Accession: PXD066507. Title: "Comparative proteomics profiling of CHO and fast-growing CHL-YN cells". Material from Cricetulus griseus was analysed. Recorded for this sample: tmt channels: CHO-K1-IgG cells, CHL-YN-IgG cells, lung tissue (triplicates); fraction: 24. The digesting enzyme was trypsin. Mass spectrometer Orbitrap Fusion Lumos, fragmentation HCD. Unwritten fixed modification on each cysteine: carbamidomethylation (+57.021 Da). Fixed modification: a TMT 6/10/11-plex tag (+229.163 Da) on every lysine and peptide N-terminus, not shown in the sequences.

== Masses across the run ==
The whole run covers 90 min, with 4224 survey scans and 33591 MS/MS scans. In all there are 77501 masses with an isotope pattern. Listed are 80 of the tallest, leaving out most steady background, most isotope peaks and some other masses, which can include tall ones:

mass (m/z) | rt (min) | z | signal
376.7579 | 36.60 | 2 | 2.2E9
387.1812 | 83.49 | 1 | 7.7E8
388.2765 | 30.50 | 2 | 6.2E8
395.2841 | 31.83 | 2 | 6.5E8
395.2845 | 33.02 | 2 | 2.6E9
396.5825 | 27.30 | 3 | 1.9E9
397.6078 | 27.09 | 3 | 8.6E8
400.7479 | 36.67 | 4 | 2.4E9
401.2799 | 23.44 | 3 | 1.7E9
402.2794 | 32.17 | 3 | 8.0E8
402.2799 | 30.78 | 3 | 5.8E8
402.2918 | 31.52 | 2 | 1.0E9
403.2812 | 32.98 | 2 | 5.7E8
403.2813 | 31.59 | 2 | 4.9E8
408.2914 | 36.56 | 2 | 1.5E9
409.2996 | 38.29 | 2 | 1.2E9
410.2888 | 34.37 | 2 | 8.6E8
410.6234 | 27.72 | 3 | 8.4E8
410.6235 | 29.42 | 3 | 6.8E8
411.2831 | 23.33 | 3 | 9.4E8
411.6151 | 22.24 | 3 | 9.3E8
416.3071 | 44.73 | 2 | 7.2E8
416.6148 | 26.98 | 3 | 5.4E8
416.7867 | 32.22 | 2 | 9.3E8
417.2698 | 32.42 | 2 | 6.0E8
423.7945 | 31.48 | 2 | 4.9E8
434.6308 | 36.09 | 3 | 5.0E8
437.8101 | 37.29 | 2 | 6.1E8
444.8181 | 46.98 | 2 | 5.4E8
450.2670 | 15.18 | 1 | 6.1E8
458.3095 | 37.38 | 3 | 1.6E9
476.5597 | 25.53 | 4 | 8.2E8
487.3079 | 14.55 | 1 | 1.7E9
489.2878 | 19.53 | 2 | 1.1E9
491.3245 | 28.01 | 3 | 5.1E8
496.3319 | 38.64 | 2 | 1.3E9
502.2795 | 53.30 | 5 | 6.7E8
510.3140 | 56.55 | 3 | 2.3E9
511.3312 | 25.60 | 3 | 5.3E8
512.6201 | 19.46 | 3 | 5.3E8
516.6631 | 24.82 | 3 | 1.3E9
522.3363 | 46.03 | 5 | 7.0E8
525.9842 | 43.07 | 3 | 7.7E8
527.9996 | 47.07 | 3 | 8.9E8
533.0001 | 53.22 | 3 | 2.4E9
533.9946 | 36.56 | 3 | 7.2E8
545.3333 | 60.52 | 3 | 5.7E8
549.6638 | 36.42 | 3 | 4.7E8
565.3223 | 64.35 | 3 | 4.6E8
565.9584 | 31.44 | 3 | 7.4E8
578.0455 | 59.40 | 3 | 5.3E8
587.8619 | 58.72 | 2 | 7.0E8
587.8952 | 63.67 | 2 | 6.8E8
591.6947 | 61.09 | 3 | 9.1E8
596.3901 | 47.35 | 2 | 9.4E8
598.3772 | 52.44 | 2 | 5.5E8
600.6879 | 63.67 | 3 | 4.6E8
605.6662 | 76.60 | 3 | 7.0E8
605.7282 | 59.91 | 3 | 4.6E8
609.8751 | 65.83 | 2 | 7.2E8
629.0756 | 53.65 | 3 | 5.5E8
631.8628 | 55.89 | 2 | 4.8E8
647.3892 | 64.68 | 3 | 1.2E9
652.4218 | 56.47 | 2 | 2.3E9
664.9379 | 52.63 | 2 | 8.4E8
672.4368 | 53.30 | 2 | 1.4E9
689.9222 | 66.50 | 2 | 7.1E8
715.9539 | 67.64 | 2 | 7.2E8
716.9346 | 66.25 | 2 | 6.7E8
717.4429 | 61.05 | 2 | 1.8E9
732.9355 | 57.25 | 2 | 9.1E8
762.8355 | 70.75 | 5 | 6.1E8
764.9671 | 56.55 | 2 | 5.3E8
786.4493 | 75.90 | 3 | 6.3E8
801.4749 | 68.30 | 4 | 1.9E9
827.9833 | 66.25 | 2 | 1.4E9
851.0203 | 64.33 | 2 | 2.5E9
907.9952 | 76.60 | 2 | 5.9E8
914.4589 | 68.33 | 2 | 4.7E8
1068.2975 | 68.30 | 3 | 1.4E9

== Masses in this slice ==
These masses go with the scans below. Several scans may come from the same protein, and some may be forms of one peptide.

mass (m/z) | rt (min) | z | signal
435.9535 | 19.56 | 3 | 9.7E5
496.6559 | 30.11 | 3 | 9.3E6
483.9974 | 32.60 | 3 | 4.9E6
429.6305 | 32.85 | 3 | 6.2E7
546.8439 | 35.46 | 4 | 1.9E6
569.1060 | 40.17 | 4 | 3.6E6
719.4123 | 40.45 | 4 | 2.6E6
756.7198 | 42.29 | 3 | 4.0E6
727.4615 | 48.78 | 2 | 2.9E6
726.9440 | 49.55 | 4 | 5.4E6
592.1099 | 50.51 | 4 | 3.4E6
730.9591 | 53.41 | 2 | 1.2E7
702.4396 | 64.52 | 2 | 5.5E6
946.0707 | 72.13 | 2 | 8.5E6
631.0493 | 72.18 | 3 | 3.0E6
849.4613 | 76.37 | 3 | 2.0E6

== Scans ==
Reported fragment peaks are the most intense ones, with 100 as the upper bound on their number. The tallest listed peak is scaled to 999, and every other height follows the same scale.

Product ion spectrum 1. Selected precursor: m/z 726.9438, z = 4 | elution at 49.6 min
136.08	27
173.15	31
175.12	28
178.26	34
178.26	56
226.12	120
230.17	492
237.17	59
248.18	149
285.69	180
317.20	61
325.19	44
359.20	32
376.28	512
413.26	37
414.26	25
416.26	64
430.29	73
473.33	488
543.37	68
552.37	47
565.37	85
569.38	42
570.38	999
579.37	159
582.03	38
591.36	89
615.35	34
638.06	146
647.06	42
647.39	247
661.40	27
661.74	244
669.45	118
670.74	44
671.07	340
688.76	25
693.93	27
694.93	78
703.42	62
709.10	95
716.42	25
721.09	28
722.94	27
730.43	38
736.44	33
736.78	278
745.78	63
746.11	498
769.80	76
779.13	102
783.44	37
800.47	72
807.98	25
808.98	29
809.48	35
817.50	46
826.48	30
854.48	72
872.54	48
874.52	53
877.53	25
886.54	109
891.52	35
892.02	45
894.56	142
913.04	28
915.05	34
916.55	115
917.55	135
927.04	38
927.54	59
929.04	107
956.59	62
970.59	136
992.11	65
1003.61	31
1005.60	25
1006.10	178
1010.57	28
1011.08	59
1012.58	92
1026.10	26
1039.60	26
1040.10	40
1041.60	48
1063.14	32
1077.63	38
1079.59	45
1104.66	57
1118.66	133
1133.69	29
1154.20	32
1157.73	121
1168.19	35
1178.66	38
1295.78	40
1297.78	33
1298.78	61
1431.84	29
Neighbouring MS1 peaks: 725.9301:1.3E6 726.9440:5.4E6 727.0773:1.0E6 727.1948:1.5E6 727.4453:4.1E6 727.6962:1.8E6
Suggested sequence: SLLEQKPCKPAAPQVPPK (99%)
Assigned peaks:
y1 376.28
y2 473.33
y2^2 237.17
y3 570.38
y3^2 285.69
y4 669.45
y6 894.56
y9 1133.69
y12^2 874.52
b1 317.20
b2 430.29
b3 543.37
b5 800.47
b6 1157.73
b6^2 579.37
b9^2 886.54
b9^3 591.36
b11^2 970.59
b11^3 647.39
b12^2 1006.10
b12^3 671.07
b13^3 703.42
b14^2 1118.66
b14^3 746.11
b15^2 1168.19
b15^3 779.13
y3-H2O 552.37
b5-NH3 783.44
PQ internal 226.12
PQV internal 325.19
KPC internal 615.35
PCKPAA internal 854.48
cleaved tag 230.17

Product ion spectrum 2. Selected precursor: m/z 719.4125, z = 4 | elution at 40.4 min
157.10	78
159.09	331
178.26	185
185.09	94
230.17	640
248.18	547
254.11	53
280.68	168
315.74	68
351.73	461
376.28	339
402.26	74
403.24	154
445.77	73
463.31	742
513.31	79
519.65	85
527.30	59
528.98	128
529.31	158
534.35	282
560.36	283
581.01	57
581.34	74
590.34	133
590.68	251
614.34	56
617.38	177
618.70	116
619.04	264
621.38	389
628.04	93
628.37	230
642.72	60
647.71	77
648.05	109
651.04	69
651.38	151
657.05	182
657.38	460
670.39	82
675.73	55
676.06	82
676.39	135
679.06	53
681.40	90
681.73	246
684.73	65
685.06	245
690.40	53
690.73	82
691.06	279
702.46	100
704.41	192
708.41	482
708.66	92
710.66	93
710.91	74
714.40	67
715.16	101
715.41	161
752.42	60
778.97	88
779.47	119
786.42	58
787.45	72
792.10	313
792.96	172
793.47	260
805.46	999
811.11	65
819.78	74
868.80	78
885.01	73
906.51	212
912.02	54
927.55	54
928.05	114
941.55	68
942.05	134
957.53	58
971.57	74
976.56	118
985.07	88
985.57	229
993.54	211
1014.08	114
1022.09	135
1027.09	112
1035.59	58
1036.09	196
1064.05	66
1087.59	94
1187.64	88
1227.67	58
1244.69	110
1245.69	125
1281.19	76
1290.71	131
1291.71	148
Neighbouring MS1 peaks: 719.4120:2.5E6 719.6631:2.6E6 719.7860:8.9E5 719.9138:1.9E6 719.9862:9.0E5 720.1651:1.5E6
Suggested sequence: KDTSYSSKPSLSTPSSASK (99%)
Assigned peaks:
y1 376.28
y2 463.31
y3 534.35
y4 621.38
y5 708.41
y6 805.46
y6^2 403.24
y7 906.51
y8 993.54
y11 1290.71
b2 702.46
b2^2 351.73
b3^2 402.26
b4^2 445.77
b5^2 527.30
b7 1227.67
b7^2 614.34
b8^2 792.96
b8^3 528.98
b10^2 885.01
b10^3 590.34
b11^2 941.55
b11^3 628.04
b12^2 985.07
b12^3 657.05
b13^2 1035.59
b13^3 690.73
y5-H2O 690.40
y6-H2O 787.45
b12-NH3^2 976.56
b13-NH3^2 1027.09
prec-NH3^4 715.16
cleaved tag 230.17
b8^3+i 529.31
b10^3+i 590.68
prec-NH3^4+i 715.41
b8^2+i 793.47
b11^2+i 942.05
y11+i 1291.71

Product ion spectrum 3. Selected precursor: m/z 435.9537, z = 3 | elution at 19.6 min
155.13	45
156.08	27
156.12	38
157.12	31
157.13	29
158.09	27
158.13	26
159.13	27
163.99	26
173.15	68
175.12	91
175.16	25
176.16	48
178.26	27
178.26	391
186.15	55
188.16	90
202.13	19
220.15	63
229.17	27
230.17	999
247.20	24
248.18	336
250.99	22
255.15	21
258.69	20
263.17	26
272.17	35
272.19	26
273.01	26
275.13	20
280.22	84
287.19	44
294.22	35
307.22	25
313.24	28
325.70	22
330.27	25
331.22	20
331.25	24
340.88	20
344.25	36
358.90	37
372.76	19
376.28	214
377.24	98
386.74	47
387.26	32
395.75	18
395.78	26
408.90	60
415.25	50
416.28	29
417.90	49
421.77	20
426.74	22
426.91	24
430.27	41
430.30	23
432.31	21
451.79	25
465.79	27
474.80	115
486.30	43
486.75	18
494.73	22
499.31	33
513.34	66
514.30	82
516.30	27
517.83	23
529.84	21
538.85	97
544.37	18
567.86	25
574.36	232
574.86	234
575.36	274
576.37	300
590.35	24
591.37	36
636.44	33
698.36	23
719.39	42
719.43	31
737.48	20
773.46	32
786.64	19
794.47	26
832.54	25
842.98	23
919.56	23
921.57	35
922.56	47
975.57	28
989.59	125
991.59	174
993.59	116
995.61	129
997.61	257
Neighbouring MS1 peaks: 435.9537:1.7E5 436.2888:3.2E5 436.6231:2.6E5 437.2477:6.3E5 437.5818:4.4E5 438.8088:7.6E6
Suggested sequence: unassigned

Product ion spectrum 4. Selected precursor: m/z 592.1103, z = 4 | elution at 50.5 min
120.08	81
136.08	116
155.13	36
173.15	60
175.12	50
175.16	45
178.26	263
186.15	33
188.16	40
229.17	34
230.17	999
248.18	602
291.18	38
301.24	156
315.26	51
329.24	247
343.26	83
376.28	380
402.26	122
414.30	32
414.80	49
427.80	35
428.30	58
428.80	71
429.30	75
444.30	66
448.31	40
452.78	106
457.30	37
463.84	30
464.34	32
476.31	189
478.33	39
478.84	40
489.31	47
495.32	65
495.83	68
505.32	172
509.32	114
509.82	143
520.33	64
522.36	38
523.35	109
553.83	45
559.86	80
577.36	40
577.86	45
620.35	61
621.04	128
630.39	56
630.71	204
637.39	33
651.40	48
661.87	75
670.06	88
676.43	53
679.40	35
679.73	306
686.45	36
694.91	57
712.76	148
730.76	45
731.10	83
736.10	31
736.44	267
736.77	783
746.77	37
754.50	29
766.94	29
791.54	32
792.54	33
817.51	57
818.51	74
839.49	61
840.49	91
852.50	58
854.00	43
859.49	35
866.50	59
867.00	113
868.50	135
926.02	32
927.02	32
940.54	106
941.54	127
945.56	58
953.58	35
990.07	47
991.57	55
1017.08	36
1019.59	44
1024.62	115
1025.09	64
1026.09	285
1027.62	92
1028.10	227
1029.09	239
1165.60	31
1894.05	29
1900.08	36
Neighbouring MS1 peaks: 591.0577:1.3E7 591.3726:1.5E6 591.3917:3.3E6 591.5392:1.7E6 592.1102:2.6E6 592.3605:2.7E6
Suggested sequence: VFPLKSEEKDEK (99%)
Assigned peaks:
y1 376.28
y2 505.32
y3 620.35
y4^2 489.31
y5^2 553.83
y7^2 661.87
y8^2 840.49
y10^2 945.56
y10^3 630.71
y11^3 679.73
b1 329.24
b2 476.31
b4 686.45
b5^2 522.36
b7^2 630.39
b8^2 694.91
b10^3 621.04
a1 301.24
a2 448.31
imm(F) 120.08
cleaved tag 230.17

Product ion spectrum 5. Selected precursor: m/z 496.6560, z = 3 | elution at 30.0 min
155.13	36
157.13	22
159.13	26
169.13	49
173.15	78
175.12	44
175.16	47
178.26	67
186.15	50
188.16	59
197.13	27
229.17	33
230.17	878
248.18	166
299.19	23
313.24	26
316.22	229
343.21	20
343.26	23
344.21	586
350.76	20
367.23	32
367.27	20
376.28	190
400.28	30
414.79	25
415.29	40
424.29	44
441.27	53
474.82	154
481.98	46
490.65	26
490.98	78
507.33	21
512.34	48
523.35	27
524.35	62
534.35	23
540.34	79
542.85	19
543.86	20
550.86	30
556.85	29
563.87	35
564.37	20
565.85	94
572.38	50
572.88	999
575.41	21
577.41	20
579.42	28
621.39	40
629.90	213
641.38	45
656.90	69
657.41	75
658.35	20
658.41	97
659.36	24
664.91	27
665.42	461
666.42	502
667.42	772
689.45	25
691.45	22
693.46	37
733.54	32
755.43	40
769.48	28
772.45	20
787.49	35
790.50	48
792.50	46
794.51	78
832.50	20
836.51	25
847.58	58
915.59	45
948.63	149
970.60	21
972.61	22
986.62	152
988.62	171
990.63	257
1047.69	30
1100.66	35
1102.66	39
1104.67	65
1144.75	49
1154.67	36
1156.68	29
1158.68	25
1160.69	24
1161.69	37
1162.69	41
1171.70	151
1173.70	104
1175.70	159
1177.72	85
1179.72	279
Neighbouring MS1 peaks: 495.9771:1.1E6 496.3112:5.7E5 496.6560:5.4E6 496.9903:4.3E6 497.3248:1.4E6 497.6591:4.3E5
Suggested sequence: NPVTNKK (99%)
Assigned peaks:
y1 376.28
y2 733.54
y2^2 367.27
y3 847.58
y3^2 424.29
y4 948.63
y4^2 474.82
y5 1047.69
y5^2 524.35
y6 1144.75
y6^2 572.88
b1 344.21
b2 441.27
b3 540.34
b4 641.38
b5 755.43
b6^2 556.85
y6-H2O^2 563.87
y6-NH3^2 564.37
a1 316.22
a3 512.34
prec-H2O^3 490.65
prec-NH3^3 490.98
PVTNK internal 769.48
cleaved tag 230.17

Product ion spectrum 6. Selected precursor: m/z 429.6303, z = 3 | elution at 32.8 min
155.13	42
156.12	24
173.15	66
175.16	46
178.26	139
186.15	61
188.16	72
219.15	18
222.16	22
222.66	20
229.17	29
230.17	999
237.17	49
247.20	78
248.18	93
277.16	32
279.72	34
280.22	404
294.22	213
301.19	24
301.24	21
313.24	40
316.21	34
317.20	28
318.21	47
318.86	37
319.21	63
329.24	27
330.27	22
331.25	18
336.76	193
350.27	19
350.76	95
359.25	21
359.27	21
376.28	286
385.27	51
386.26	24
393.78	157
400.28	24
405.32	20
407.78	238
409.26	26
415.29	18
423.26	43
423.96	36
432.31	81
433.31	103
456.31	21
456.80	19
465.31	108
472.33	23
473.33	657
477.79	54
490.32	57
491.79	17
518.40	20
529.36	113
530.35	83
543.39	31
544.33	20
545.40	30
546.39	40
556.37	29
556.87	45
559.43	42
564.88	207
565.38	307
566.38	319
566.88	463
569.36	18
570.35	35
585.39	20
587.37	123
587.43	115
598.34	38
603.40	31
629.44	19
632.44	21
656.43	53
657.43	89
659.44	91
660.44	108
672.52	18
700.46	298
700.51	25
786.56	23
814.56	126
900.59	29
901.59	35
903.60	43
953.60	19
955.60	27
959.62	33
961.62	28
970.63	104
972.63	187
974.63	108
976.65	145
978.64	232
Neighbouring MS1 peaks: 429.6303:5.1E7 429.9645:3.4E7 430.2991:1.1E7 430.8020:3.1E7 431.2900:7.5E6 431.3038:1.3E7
Suggested sequence: unassigned

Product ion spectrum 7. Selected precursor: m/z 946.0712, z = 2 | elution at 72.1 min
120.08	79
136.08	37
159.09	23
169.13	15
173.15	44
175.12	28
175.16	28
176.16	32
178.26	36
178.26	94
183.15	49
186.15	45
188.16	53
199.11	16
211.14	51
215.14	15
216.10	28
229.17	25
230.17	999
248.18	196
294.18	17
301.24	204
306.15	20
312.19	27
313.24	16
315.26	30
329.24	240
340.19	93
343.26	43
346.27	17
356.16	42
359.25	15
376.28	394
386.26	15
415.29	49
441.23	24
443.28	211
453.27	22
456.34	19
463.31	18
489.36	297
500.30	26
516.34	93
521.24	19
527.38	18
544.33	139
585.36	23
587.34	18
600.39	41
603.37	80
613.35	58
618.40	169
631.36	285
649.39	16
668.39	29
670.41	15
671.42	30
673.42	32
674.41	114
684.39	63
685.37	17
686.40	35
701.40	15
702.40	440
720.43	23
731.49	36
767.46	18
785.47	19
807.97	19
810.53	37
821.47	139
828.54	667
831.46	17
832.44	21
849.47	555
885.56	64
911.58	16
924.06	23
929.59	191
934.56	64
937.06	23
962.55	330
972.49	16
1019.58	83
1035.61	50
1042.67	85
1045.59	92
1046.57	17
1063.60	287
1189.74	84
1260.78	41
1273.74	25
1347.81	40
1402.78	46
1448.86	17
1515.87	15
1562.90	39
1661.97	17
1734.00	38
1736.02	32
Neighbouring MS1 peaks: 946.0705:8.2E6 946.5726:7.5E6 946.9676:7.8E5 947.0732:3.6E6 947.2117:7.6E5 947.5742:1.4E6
Suggested sequence: VNTSAFLTPLELK (99%)
Assigned peaks:
y1 376.28
y2 489.36
y3 618.40
y4 731.49
y5 828.54
y6 929.59
y7 1042.67
y8 1189.74
y9 1260.78
y10 1347.81
y10^2 674.41
y11 1448.86
y12 1562.90
b1 329.24
b2 443.28
b3 544.33
b4 631.36
b5 702.40
b6 849.47
b7 962.55
b8 1063.60
b10 1273.74
b11 1402.78
b12 1515.87
y1-NH3 359.25
y3-H2O 600.39
y5-H2O 810.53
y6-H2O 911.58
b4-H2O 613.35
b5-H2O 684.39
b5-NH3 685.37
b6-H2O 831.46
b6-NH3 832.44
b8-H2O 1045.59
b8-NH3 1046.57
a1 301.24
a2 415.29
a3 516.34
a4 603.37
a6 821.47
a7 934.56
a8 1035.61
prec-H2O^2 937.06
PL-CO internal 183.15
TP internal 199.11
PL internal 211.14
LT internal 215.14
NT internal 216.10
LTP-H2O internal 294.18
SAF internal 306.15
LTP internal 312.19
PLE internal 340.19
TPLE internal 441.23
PLEL internal 453.27
imm(F) 120.08
cleaved tag 230.17

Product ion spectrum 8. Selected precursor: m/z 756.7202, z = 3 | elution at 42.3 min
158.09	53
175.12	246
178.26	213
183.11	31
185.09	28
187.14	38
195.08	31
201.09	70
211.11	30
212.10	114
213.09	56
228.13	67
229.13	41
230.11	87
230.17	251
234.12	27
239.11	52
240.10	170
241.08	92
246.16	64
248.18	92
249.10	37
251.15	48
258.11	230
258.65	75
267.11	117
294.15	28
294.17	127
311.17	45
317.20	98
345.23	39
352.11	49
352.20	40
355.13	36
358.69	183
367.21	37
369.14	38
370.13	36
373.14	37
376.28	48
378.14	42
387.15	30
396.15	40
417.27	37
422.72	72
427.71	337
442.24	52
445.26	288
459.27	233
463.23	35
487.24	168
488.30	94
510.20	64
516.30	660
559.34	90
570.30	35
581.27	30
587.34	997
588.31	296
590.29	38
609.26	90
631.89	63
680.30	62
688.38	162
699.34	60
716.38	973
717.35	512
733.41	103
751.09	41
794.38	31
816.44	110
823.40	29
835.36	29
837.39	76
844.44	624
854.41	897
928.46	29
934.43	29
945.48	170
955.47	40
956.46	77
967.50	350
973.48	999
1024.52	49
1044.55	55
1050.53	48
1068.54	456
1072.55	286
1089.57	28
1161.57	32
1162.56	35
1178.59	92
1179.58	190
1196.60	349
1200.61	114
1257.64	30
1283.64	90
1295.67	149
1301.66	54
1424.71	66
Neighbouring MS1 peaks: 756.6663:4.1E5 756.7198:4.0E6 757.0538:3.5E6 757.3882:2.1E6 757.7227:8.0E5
Suggested sequence: SQAAEQEVQTIHEENVAR (99%)
Assigned peaks:
y1 175.12
y2 246.16
y3 345.23
y4 459.27
y5 588.31
y6 717.35
y7 854.41
y7^2 427.71
y8 967.50
y9 1068.54
y10 1196.60
y11 1295.67
y12 1424.71
b1 317.20
b2 445.26
b3 516.30
b4 587.34
b5 716.38
b6 844.44
b7 973.48
b8 1072.55
b9 1200.61
b10 1301.66
y1-NH3 158.09
y2-NH3 229.13
y4-NH3 442.24
y7-NH3 837.39
y9-H2O 1050.53
y10-H2O 1178.59
y10-NH3 1179.58
y10-NH3^2 590.29
b7-H2O 955.47
b7-NH3 956.46
b10-H2O 1283.64
a2 417.27
a3 488.30
a4 559.34
a5 688.38
a6 816.44
a7 945.48
a8 1044.55
AE internal 201.09
QT-H2O internal 212.10
VQ internal 228.13
QT internal 230.11
HE-CO internal 239.11
EQ-H2O internal 240.10
HE-H2O internal 249.10
IH internal 251.15
EQ internal 258.11
HE internal 267.11
TIH internal 352.20
EEN-H2O internal 355.13
EQE-H2O internal 369.14
EEN internal 373.14
HEE-H2O internal 378.14
EQE internal 387.15
HEE internal 396.15
HEEN internal 510.20
cleaved tag 230.17

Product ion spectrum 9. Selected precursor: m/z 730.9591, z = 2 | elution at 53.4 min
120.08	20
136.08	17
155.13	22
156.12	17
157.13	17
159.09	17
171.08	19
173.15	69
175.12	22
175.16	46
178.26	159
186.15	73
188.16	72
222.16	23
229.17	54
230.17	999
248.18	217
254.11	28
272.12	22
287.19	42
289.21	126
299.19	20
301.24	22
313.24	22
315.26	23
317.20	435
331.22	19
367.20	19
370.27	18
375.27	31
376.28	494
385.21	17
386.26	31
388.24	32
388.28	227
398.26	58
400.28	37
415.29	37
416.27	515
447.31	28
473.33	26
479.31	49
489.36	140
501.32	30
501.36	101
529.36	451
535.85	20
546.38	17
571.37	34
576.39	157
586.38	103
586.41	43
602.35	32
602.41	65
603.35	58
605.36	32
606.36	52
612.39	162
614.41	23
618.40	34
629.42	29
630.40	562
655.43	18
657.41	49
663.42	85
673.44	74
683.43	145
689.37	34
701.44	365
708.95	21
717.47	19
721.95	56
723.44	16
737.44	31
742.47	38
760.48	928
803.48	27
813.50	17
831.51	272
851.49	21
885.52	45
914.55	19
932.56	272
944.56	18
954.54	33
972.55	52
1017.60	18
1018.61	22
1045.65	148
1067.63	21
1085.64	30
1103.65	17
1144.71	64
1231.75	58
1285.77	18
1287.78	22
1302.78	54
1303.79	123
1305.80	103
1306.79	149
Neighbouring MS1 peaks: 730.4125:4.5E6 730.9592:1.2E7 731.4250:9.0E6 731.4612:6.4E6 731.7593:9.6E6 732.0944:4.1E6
Suggested sequence: SVLTAPSSLK (99%)
Assigned peaks:
y1 376.28
y2 489.36
y3 576.39
y4 663.42
y5 760.48
y6 831.51
y7 932.56
y8 1045.65
y9 1144.71
b1 317.20
b2 416.27
b3 529.36
b4 630.40
b5 701.44
b7 885.52
b8 972.55
b9 1085.64
y5-H2O 742.47
y6-H2O 813.50
y7-H2O 914.55
b2-H2O 398.26
b4-H2O 612.39
b5-H2O 683.43
b8-H2O 954.54
b9-H2O 1067.63
a1 289.21
a2 388.28
a3 501.36
a4 602.41
a5 673.44
a8 944.56
prec-H2O^2 721.95
PSS-H2O internal 254.11
PSS internal 272.12
PSSL internal 385.21
cleaved tag 230.17

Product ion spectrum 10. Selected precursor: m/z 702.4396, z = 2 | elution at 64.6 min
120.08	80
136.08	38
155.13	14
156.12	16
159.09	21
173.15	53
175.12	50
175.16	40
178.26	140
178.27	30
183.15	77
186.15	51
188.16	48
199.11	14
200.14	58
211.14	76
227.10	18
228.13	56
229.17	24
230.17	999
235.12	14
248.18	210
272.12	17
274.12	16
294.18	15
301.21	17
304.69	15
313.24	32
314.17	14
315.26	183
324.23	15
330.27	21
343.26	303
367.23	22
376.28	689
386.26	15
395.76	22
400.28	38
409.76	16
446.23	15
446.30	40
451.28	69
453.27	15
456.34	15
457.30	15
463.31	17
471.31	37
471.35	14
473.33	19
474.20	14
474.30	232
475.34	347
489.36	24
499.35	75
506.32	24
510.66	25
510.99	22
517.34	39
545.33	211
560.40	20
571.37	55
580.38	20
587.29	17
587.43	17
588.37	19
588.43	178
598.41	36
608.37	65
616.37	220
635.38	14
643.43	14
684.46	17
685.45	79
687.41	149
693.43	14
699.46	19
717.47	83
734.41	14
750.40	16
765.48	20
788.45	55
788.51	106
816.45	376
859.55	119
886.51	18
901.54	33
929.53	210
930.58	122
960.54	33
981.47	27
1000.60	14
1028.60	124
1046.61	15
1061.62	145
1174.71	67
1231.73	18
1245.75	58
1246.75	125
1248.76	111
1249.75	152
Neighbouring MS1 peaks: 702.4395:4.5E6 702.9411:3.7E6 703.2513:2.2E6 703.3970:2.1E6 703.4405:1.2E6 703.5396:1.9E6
Suggested sequence: LMAAAELVK (99%)
Assigned peaks:
y1 376.28
y2 475.34
y3 588.43
y4 717.47
y5 788.51
y6 859.55
y7 930.58
y8 1061.62
b1 343.26
b2 474.30
b3 545.33
b4 616.37
b5 687.41
b6 816.45
b7 929.53
b8 1028.60
y4-H2O 699.46
a1 315.26
a2 446.30
a3 517.34
a4 588.37
a6 788.45
a7 901.54
a8 1000.60
prec-H2O^2 693.43
AAE internal 272.12
MAA internal 274.12
AEL internal 314.17
cleaved tag 230.17

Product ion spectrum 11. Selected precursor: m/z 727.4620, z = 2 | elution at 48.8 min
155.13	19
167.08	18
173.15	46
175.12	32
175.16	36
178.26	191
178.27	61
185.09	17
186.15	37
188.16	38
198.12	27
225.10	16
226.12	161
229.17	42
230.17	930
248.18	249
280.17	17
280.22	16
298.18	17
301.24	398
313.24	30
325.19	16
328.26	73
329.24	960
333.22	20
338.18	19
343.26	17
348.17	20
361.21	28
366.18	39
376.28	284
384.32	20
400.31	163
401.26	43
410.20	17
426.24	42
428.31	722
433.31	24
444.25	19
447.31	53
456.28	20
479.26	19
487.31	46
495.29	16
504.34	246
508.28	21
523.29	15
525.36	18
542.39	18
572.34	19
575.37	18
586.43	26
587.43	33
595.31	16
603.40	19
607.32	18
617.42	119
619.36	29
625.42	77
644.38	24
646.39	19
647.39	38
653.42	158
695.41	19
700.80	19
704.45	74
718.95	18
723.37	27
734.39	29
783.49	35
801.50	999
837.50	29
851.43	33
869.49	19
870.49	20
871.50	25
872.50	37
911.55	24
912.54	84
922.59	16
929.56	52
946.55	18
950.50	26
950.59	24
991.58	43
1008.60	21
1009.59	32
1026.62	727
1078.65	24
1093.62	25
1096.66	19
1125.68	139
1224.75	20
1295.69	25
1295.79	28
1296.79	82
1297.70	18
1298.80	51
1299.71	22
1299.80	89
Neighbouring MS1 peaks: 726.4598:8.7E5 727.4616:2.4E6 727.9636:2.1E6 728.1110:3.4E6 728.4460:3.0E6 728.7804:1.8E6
Suggested sequence: VVPQPSLQK (99%)
Assigned peaks:
y1 376.28
y2 504.34
y3 617.42
y4 704.45
y5 801.50
y5^2 401.26
y6 929.56
y7 1026.62
y8 1125.68
b1 329.24
b2 428.31
b3 525.36
b4 653.42
b6 837.50
b7 950.59
b8 1078.65
y2-NH3 487.31
y5-H2O 783.49
y6-H2O 911.55
y6-NH3 912.54
y6-H2O^2 456.28
y7-H2O 1008.60
y7-NH3 1009.59
a1 301.24
a2 400.31
a4 625.42
a7 922.59
prec-NH3^2 718.95
PS-H2O internal 167.08
PS internal 185.09
PQ-CO internal 198.12
PQ internal 226.12
PSL-H2O internal 280.17
PSL internal 298.18
VPQ internal 325.19
PQPS internal 410.20
QPSL internal 426.24
PQPSL internal 523.29
cleaved tag 230.17

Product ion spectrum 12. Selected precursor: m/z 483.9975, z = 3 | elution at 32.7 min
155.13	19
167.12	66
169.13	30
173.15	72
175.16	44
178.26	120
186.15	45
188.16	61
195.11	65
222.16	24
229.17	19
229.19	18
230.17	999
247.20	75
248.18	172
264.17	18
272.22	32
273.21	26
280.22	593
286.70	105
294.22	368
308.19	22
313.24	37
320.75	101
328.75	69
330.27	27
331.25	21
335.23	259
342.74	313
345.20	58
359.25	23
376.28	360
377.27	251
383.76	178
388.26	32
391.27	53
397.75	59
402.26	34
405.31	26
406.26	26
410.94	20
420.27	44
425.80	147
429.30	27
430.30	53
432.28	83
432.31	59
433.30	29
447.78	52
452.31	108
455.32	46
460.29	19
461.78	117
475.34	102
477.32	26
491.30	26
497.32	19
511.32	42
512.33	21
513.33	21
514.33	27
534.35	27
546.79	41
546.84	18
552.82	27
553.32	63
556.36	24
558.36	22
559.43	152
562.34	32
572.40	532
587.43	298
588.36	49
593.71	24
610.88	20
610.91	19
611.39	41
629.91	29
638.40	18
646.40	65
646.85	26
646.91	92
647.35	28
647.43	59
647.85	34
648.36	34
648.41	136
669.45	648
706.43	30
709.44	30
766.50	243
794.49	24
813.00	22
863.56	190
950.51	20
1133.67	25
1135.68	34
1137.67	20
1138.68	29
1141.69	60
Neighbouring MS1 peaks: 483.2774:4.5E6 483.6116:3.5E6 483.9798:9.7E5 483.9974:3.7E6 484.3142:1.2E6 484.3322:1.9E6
Suggested sequence: KPPPPVK (99%)
Assigned peaks:
y1 376.28
y2 475.34
y3 572.40
y3^2 286.70
y4 669.45
y4^2 335.23
y5 766.50
y5^2 383.76
y6 863.56
y6^2 432.28
b1 587.43
b1^2 294.22
b2^2 342.74
b3^2 391.27
y1-NH3 359.25
a1 559.43
PP-CO internal 167.12
PP internal 195.11
cleaved tag 230.17

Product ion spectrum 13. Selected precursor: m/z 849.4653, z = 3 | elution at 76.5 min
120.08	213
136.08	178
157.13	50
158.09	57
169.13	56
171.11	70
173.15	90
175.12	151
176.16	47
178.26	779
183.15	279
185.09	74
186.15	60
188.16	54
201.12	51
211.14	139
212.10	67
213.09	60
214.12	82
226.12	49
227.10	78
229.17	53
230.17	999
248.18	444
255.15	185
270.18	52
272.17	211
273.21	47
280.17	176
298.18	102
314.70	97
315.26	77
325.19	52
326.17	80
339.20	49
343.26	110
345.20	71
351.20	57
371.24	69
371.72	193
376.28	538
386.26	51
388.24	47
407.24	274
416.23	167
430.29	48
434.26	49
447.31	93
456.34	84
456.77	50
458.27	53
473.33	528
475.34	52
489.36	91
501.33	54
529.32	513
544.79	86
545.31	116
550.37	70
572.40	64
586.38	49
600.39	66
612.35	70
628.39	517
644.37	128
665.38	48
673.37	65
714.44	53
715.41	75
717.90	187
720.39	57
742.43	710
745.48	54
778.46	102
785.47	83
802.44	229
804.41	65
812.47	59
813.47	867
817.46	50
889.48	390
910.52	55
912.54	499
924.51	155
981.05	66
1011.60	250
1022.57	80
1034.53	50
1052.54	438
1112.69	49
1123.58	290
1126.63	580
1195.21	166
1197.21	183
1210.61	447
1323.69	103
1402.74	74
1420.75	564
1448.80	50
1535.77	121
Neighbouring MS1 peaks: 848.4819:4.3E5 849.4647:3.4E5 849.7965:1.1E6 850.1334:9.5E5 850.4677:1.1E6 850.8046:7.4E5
Suggested sequence: DALVNAVVDPLSAYSSAVSSVPR (99%)
Assigned peaks:
y1 175.12
y2 272.17
y3 371.24
y4 458.27
y5 545.31
y6 644.37
y7 715.41
y8 802.44
y9 889.48
y10 1052.54
y11 1123.58
y12 1210.61
y13 1323.69
y14 1420.75
y15 1535.77
b1 345.20
b2 416.23
b3 529.32
b4 628.39
b5 742.43
b6 813.47
b7 912.54
b8 1011.60
b9 1126.63
y1-NH3 158.09
y2-NH3 255.15
y10-H2O 1034.53
y14-H2O 1402.74
a2 388.24
a3 501.33
a4 600.39
a5 714.44
a6 785.47
AV internal 171.11
PL-CO internal 183.15
DP-CO internal 185.09
LS internal 201.12
PL internal 211.14
DP internal 213.09
VN internal 214.12
AVV internal 270.18
PLS-H2O internal 280.17
PLS internal 298.18
DPL internal 326.17
imm(Y) 136.08
cleaved tag 230.17

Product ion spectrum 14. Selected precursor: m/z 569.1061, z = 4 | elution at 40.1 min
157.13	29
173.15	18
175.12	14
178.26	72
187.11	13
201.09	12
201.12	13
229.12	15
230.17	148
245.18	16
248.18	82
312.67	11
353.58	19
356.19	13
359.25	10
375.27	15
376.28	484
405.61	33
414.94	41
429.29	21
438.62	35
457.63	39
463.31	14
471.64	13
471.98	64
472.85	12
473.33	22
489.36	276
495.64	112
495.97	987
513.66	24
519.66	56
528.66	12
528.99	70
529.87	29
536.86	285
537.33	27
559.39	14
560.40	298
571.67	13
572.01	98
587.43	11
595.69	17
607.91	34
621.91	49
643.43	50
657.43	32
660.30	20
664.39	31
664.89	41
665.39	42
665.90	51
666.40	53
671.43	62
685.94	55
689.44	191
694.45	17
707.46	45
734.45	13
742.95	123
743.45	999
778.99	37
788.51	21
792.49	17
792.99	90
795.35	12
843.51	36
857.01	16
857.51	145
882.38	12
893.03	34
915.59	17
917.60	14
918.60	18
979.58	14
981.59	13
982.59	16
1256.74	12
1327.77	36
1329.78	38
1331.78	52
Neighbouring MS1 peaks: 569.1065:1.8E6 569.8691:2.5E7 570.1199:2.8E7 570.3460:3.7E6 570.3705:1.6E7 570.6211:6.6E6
Suggested sequence: KKGGPSAGDVEAIK (99%)
Assigned peaks:
y1 376.28
y2 489.36
y2^2 245.18
y3 560.40
y4 689.44
y5 788.51
b1 587.43
b2^2 472.85
b4^2 529.87
b4^3 353.58
b6^2 621.91
b6^3 414.94
b7^2 657.43
b7^3 438.62
b8^2 685.94
b8^3 457.63
b9^2 743.45
b9^3 495.97
b10^2 792.99
b10^3 528.99
b11^2 857.51
b11^3 572.01
b12^2 893.03
b12^3 595.69
y1-NH3 359.25
y4-H2O 671.43
b9-H2O^2 734.45
EA internal 201.09
VE-CO internal 201.12
VE internal 229.12
cleaved tag 230.17

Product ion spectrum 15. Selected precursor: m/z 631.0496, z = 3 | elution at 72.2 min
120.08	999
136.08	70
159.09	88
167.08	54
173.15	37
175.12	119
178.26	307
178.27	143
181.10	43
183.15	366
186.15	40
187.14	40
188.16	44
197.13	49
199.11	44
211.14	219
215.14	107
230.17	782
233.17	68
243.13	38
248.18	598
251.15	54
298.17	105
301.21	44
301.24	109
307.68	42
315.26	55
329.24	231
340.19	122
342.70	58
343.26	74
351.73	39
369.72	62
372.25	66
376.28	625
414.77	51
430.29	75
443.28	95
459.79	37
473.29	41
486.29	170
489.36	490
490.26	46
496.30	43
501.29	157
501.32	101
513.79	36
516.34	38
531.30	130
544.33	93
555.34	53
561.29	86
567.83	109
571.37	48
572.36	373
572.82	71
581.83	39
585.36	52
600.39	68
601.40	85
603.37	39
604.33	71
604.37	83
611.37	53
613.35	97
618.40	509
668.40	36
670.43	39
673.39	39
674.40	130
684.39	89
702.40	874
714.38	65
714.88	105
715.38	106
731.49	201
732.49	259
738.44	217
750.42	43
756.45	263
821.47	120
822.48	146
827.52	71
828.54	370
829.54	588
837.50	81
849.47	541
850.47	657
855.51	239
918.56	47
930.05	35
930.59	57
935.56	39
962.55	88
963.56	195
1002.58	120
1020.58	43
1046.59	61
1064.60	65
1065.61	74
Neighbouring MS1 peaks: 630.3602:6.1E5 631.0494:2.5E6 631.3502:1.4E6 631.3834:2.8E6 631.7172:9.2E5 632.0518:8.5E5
Same neutral mass as scan 7, in a different charge state and at about the same time. Shared peaks include scan 7's b6, b7, y1, y2, y3, y4, y5 and y10^2.
Suggested sequence: VNTSAFLTPLELK (99%)
Assigned peaks:
y1 376.28
y2 489.36
y3 618.40
y4 731.49
y5 828.54
y5^2 414.77
y10^2 674.40
b1 329.24
b2 443.28
b3 544.33
b5 702.40
b6 849.47
b7 962.55
y3-H2O 600.39
b4-H2O 613.35
b5-H2O 684.39
a1 301.24
a3 516.34
a6 821.47
PLE internal 340.19
imm(F) 120.08
cleaved tag 230.17

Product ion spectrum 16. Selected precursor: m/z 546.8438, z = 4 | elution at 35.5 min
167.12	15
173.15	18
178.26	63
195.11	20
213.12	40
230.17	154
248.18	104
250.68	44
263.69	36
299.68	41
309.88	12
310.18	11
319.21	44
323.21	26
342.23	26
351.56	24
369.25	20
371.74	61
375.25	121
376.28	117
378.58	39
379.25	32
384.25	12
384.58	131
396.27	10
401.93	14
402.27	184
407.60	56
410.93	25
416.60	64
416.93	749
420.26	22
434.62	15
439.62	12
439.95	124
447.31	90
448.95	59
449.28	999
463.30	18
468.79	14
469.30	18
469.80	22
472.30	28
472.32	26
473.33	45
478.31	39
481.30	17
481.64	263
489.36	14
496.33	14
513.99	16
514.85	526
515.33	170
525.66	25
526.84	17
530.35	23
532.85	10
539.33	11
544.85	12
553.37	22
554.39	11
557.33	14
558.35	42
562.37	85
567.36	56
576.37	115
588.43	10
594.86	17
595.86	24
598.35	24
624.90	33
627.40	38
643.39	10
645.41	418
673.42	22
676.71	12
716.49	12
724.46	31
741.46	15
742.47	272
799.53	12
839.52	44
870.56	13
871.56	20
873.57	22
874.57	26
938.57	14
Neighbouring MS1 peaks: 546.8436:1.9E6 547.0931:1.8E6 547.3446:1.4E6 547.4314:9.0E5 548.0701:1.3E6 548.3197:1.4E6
Suggested sequence: RPDKPVPPPPPTAK (99%)
Assigned peaks:
y1 376.28
y2 447.31
y4 645.41
y4^2 323.21
y5 742.47
y5^2 371.74
y6 839.52
y6^2 420.26
y7^2 468.79
b3 598.35
b3^2 299.68
b4^2 478.31
b4^3 319.21
b5^2 526.84
b5^3 351.56
b6^2 576.37
b6^3 384.58
b7^2 624.90
b7^3 416.93
b8^2 673.42
b8^3 449.28
b9^3 481.64
b10^3 513.99
y3-H2O 530.35
y4-H2O 627.40
y5-H2O 724.46
b4-H2O^2 469.30
b4-NH3^2 469.80
b6-H2O^2 567.36
PP-CO internal 167.12
PP internal 195.11
KPV internal 554.39
cleaved tag 230.17

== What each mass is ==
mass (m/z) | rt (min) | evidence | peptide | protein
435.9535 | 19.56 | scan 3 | unassigned | -
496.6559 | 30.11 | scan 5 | NPVTNKK | Snrpa1
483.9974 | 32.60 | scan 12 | KPPPPVK | Cd2ap
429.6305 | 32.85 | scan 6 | unassigned | -
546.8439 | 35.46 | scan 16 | RPDKPVPPPPPTAK | Cd2ap
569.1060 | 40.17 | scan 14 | KKGGPSAGDVEAIK | Snrpa1
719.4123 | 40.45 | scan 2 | KDTSYSSKPSLSTPSSASK | Cd2ap
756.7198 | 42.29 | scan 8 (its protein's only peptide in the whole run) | SQAAEQEVQTIHEENVAR | Rpap1 (rests on one peptide)
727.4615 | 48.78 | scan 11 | VVPQPSLQK | Sec24b
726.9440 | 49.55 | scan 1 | SLLEQKPCKPAAPQVPPK | Cd2ap
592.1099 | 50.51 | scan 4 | VFPLKSEEKDEK | Cd2ap
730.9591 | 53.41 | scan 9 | SVLTAPSSLK | Sec24b
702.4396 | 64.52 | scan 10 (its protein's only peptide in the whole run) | LMAAAELVK | Polycystin-2-like protein 1 (G3HZA1) (rests on one peptide)
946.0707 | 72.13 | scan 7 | VNTSAFLTPLELK | Cd2ap
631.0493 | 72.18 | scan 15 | VNTSAFLTPLELK | Cd2ap
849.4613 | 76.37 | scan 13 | DALVNAVVDPLSAYSSAVSSVPR | Sec24b

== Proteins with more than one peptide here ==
- Scans 1, 2, 4, 7, 12, 15 and 16: 6 peptides of SH3 domain-containing kinase-binding protein 1 (Cd2ap, A0A8C2QK57). These scans cover residues 340-346, 361-390, 412-425 and 537-568 of its 637 residues.
- Scans 5 and 14: 2 peptides of Small nuclear ribonucleoprotein polypeptide A' (Snrpa1, A0A3L7HXL1). These scans cover residues 123-129 and 192-205 of its 255 residues.
- Scans 9, 11 and 13: 3 peptides of Protein transport protein Sec24B isoform X2 (Sec24b, A0A9J7J6I2). These scans cover residues 1053-1085 and 1152-1160 of its 1281 residues.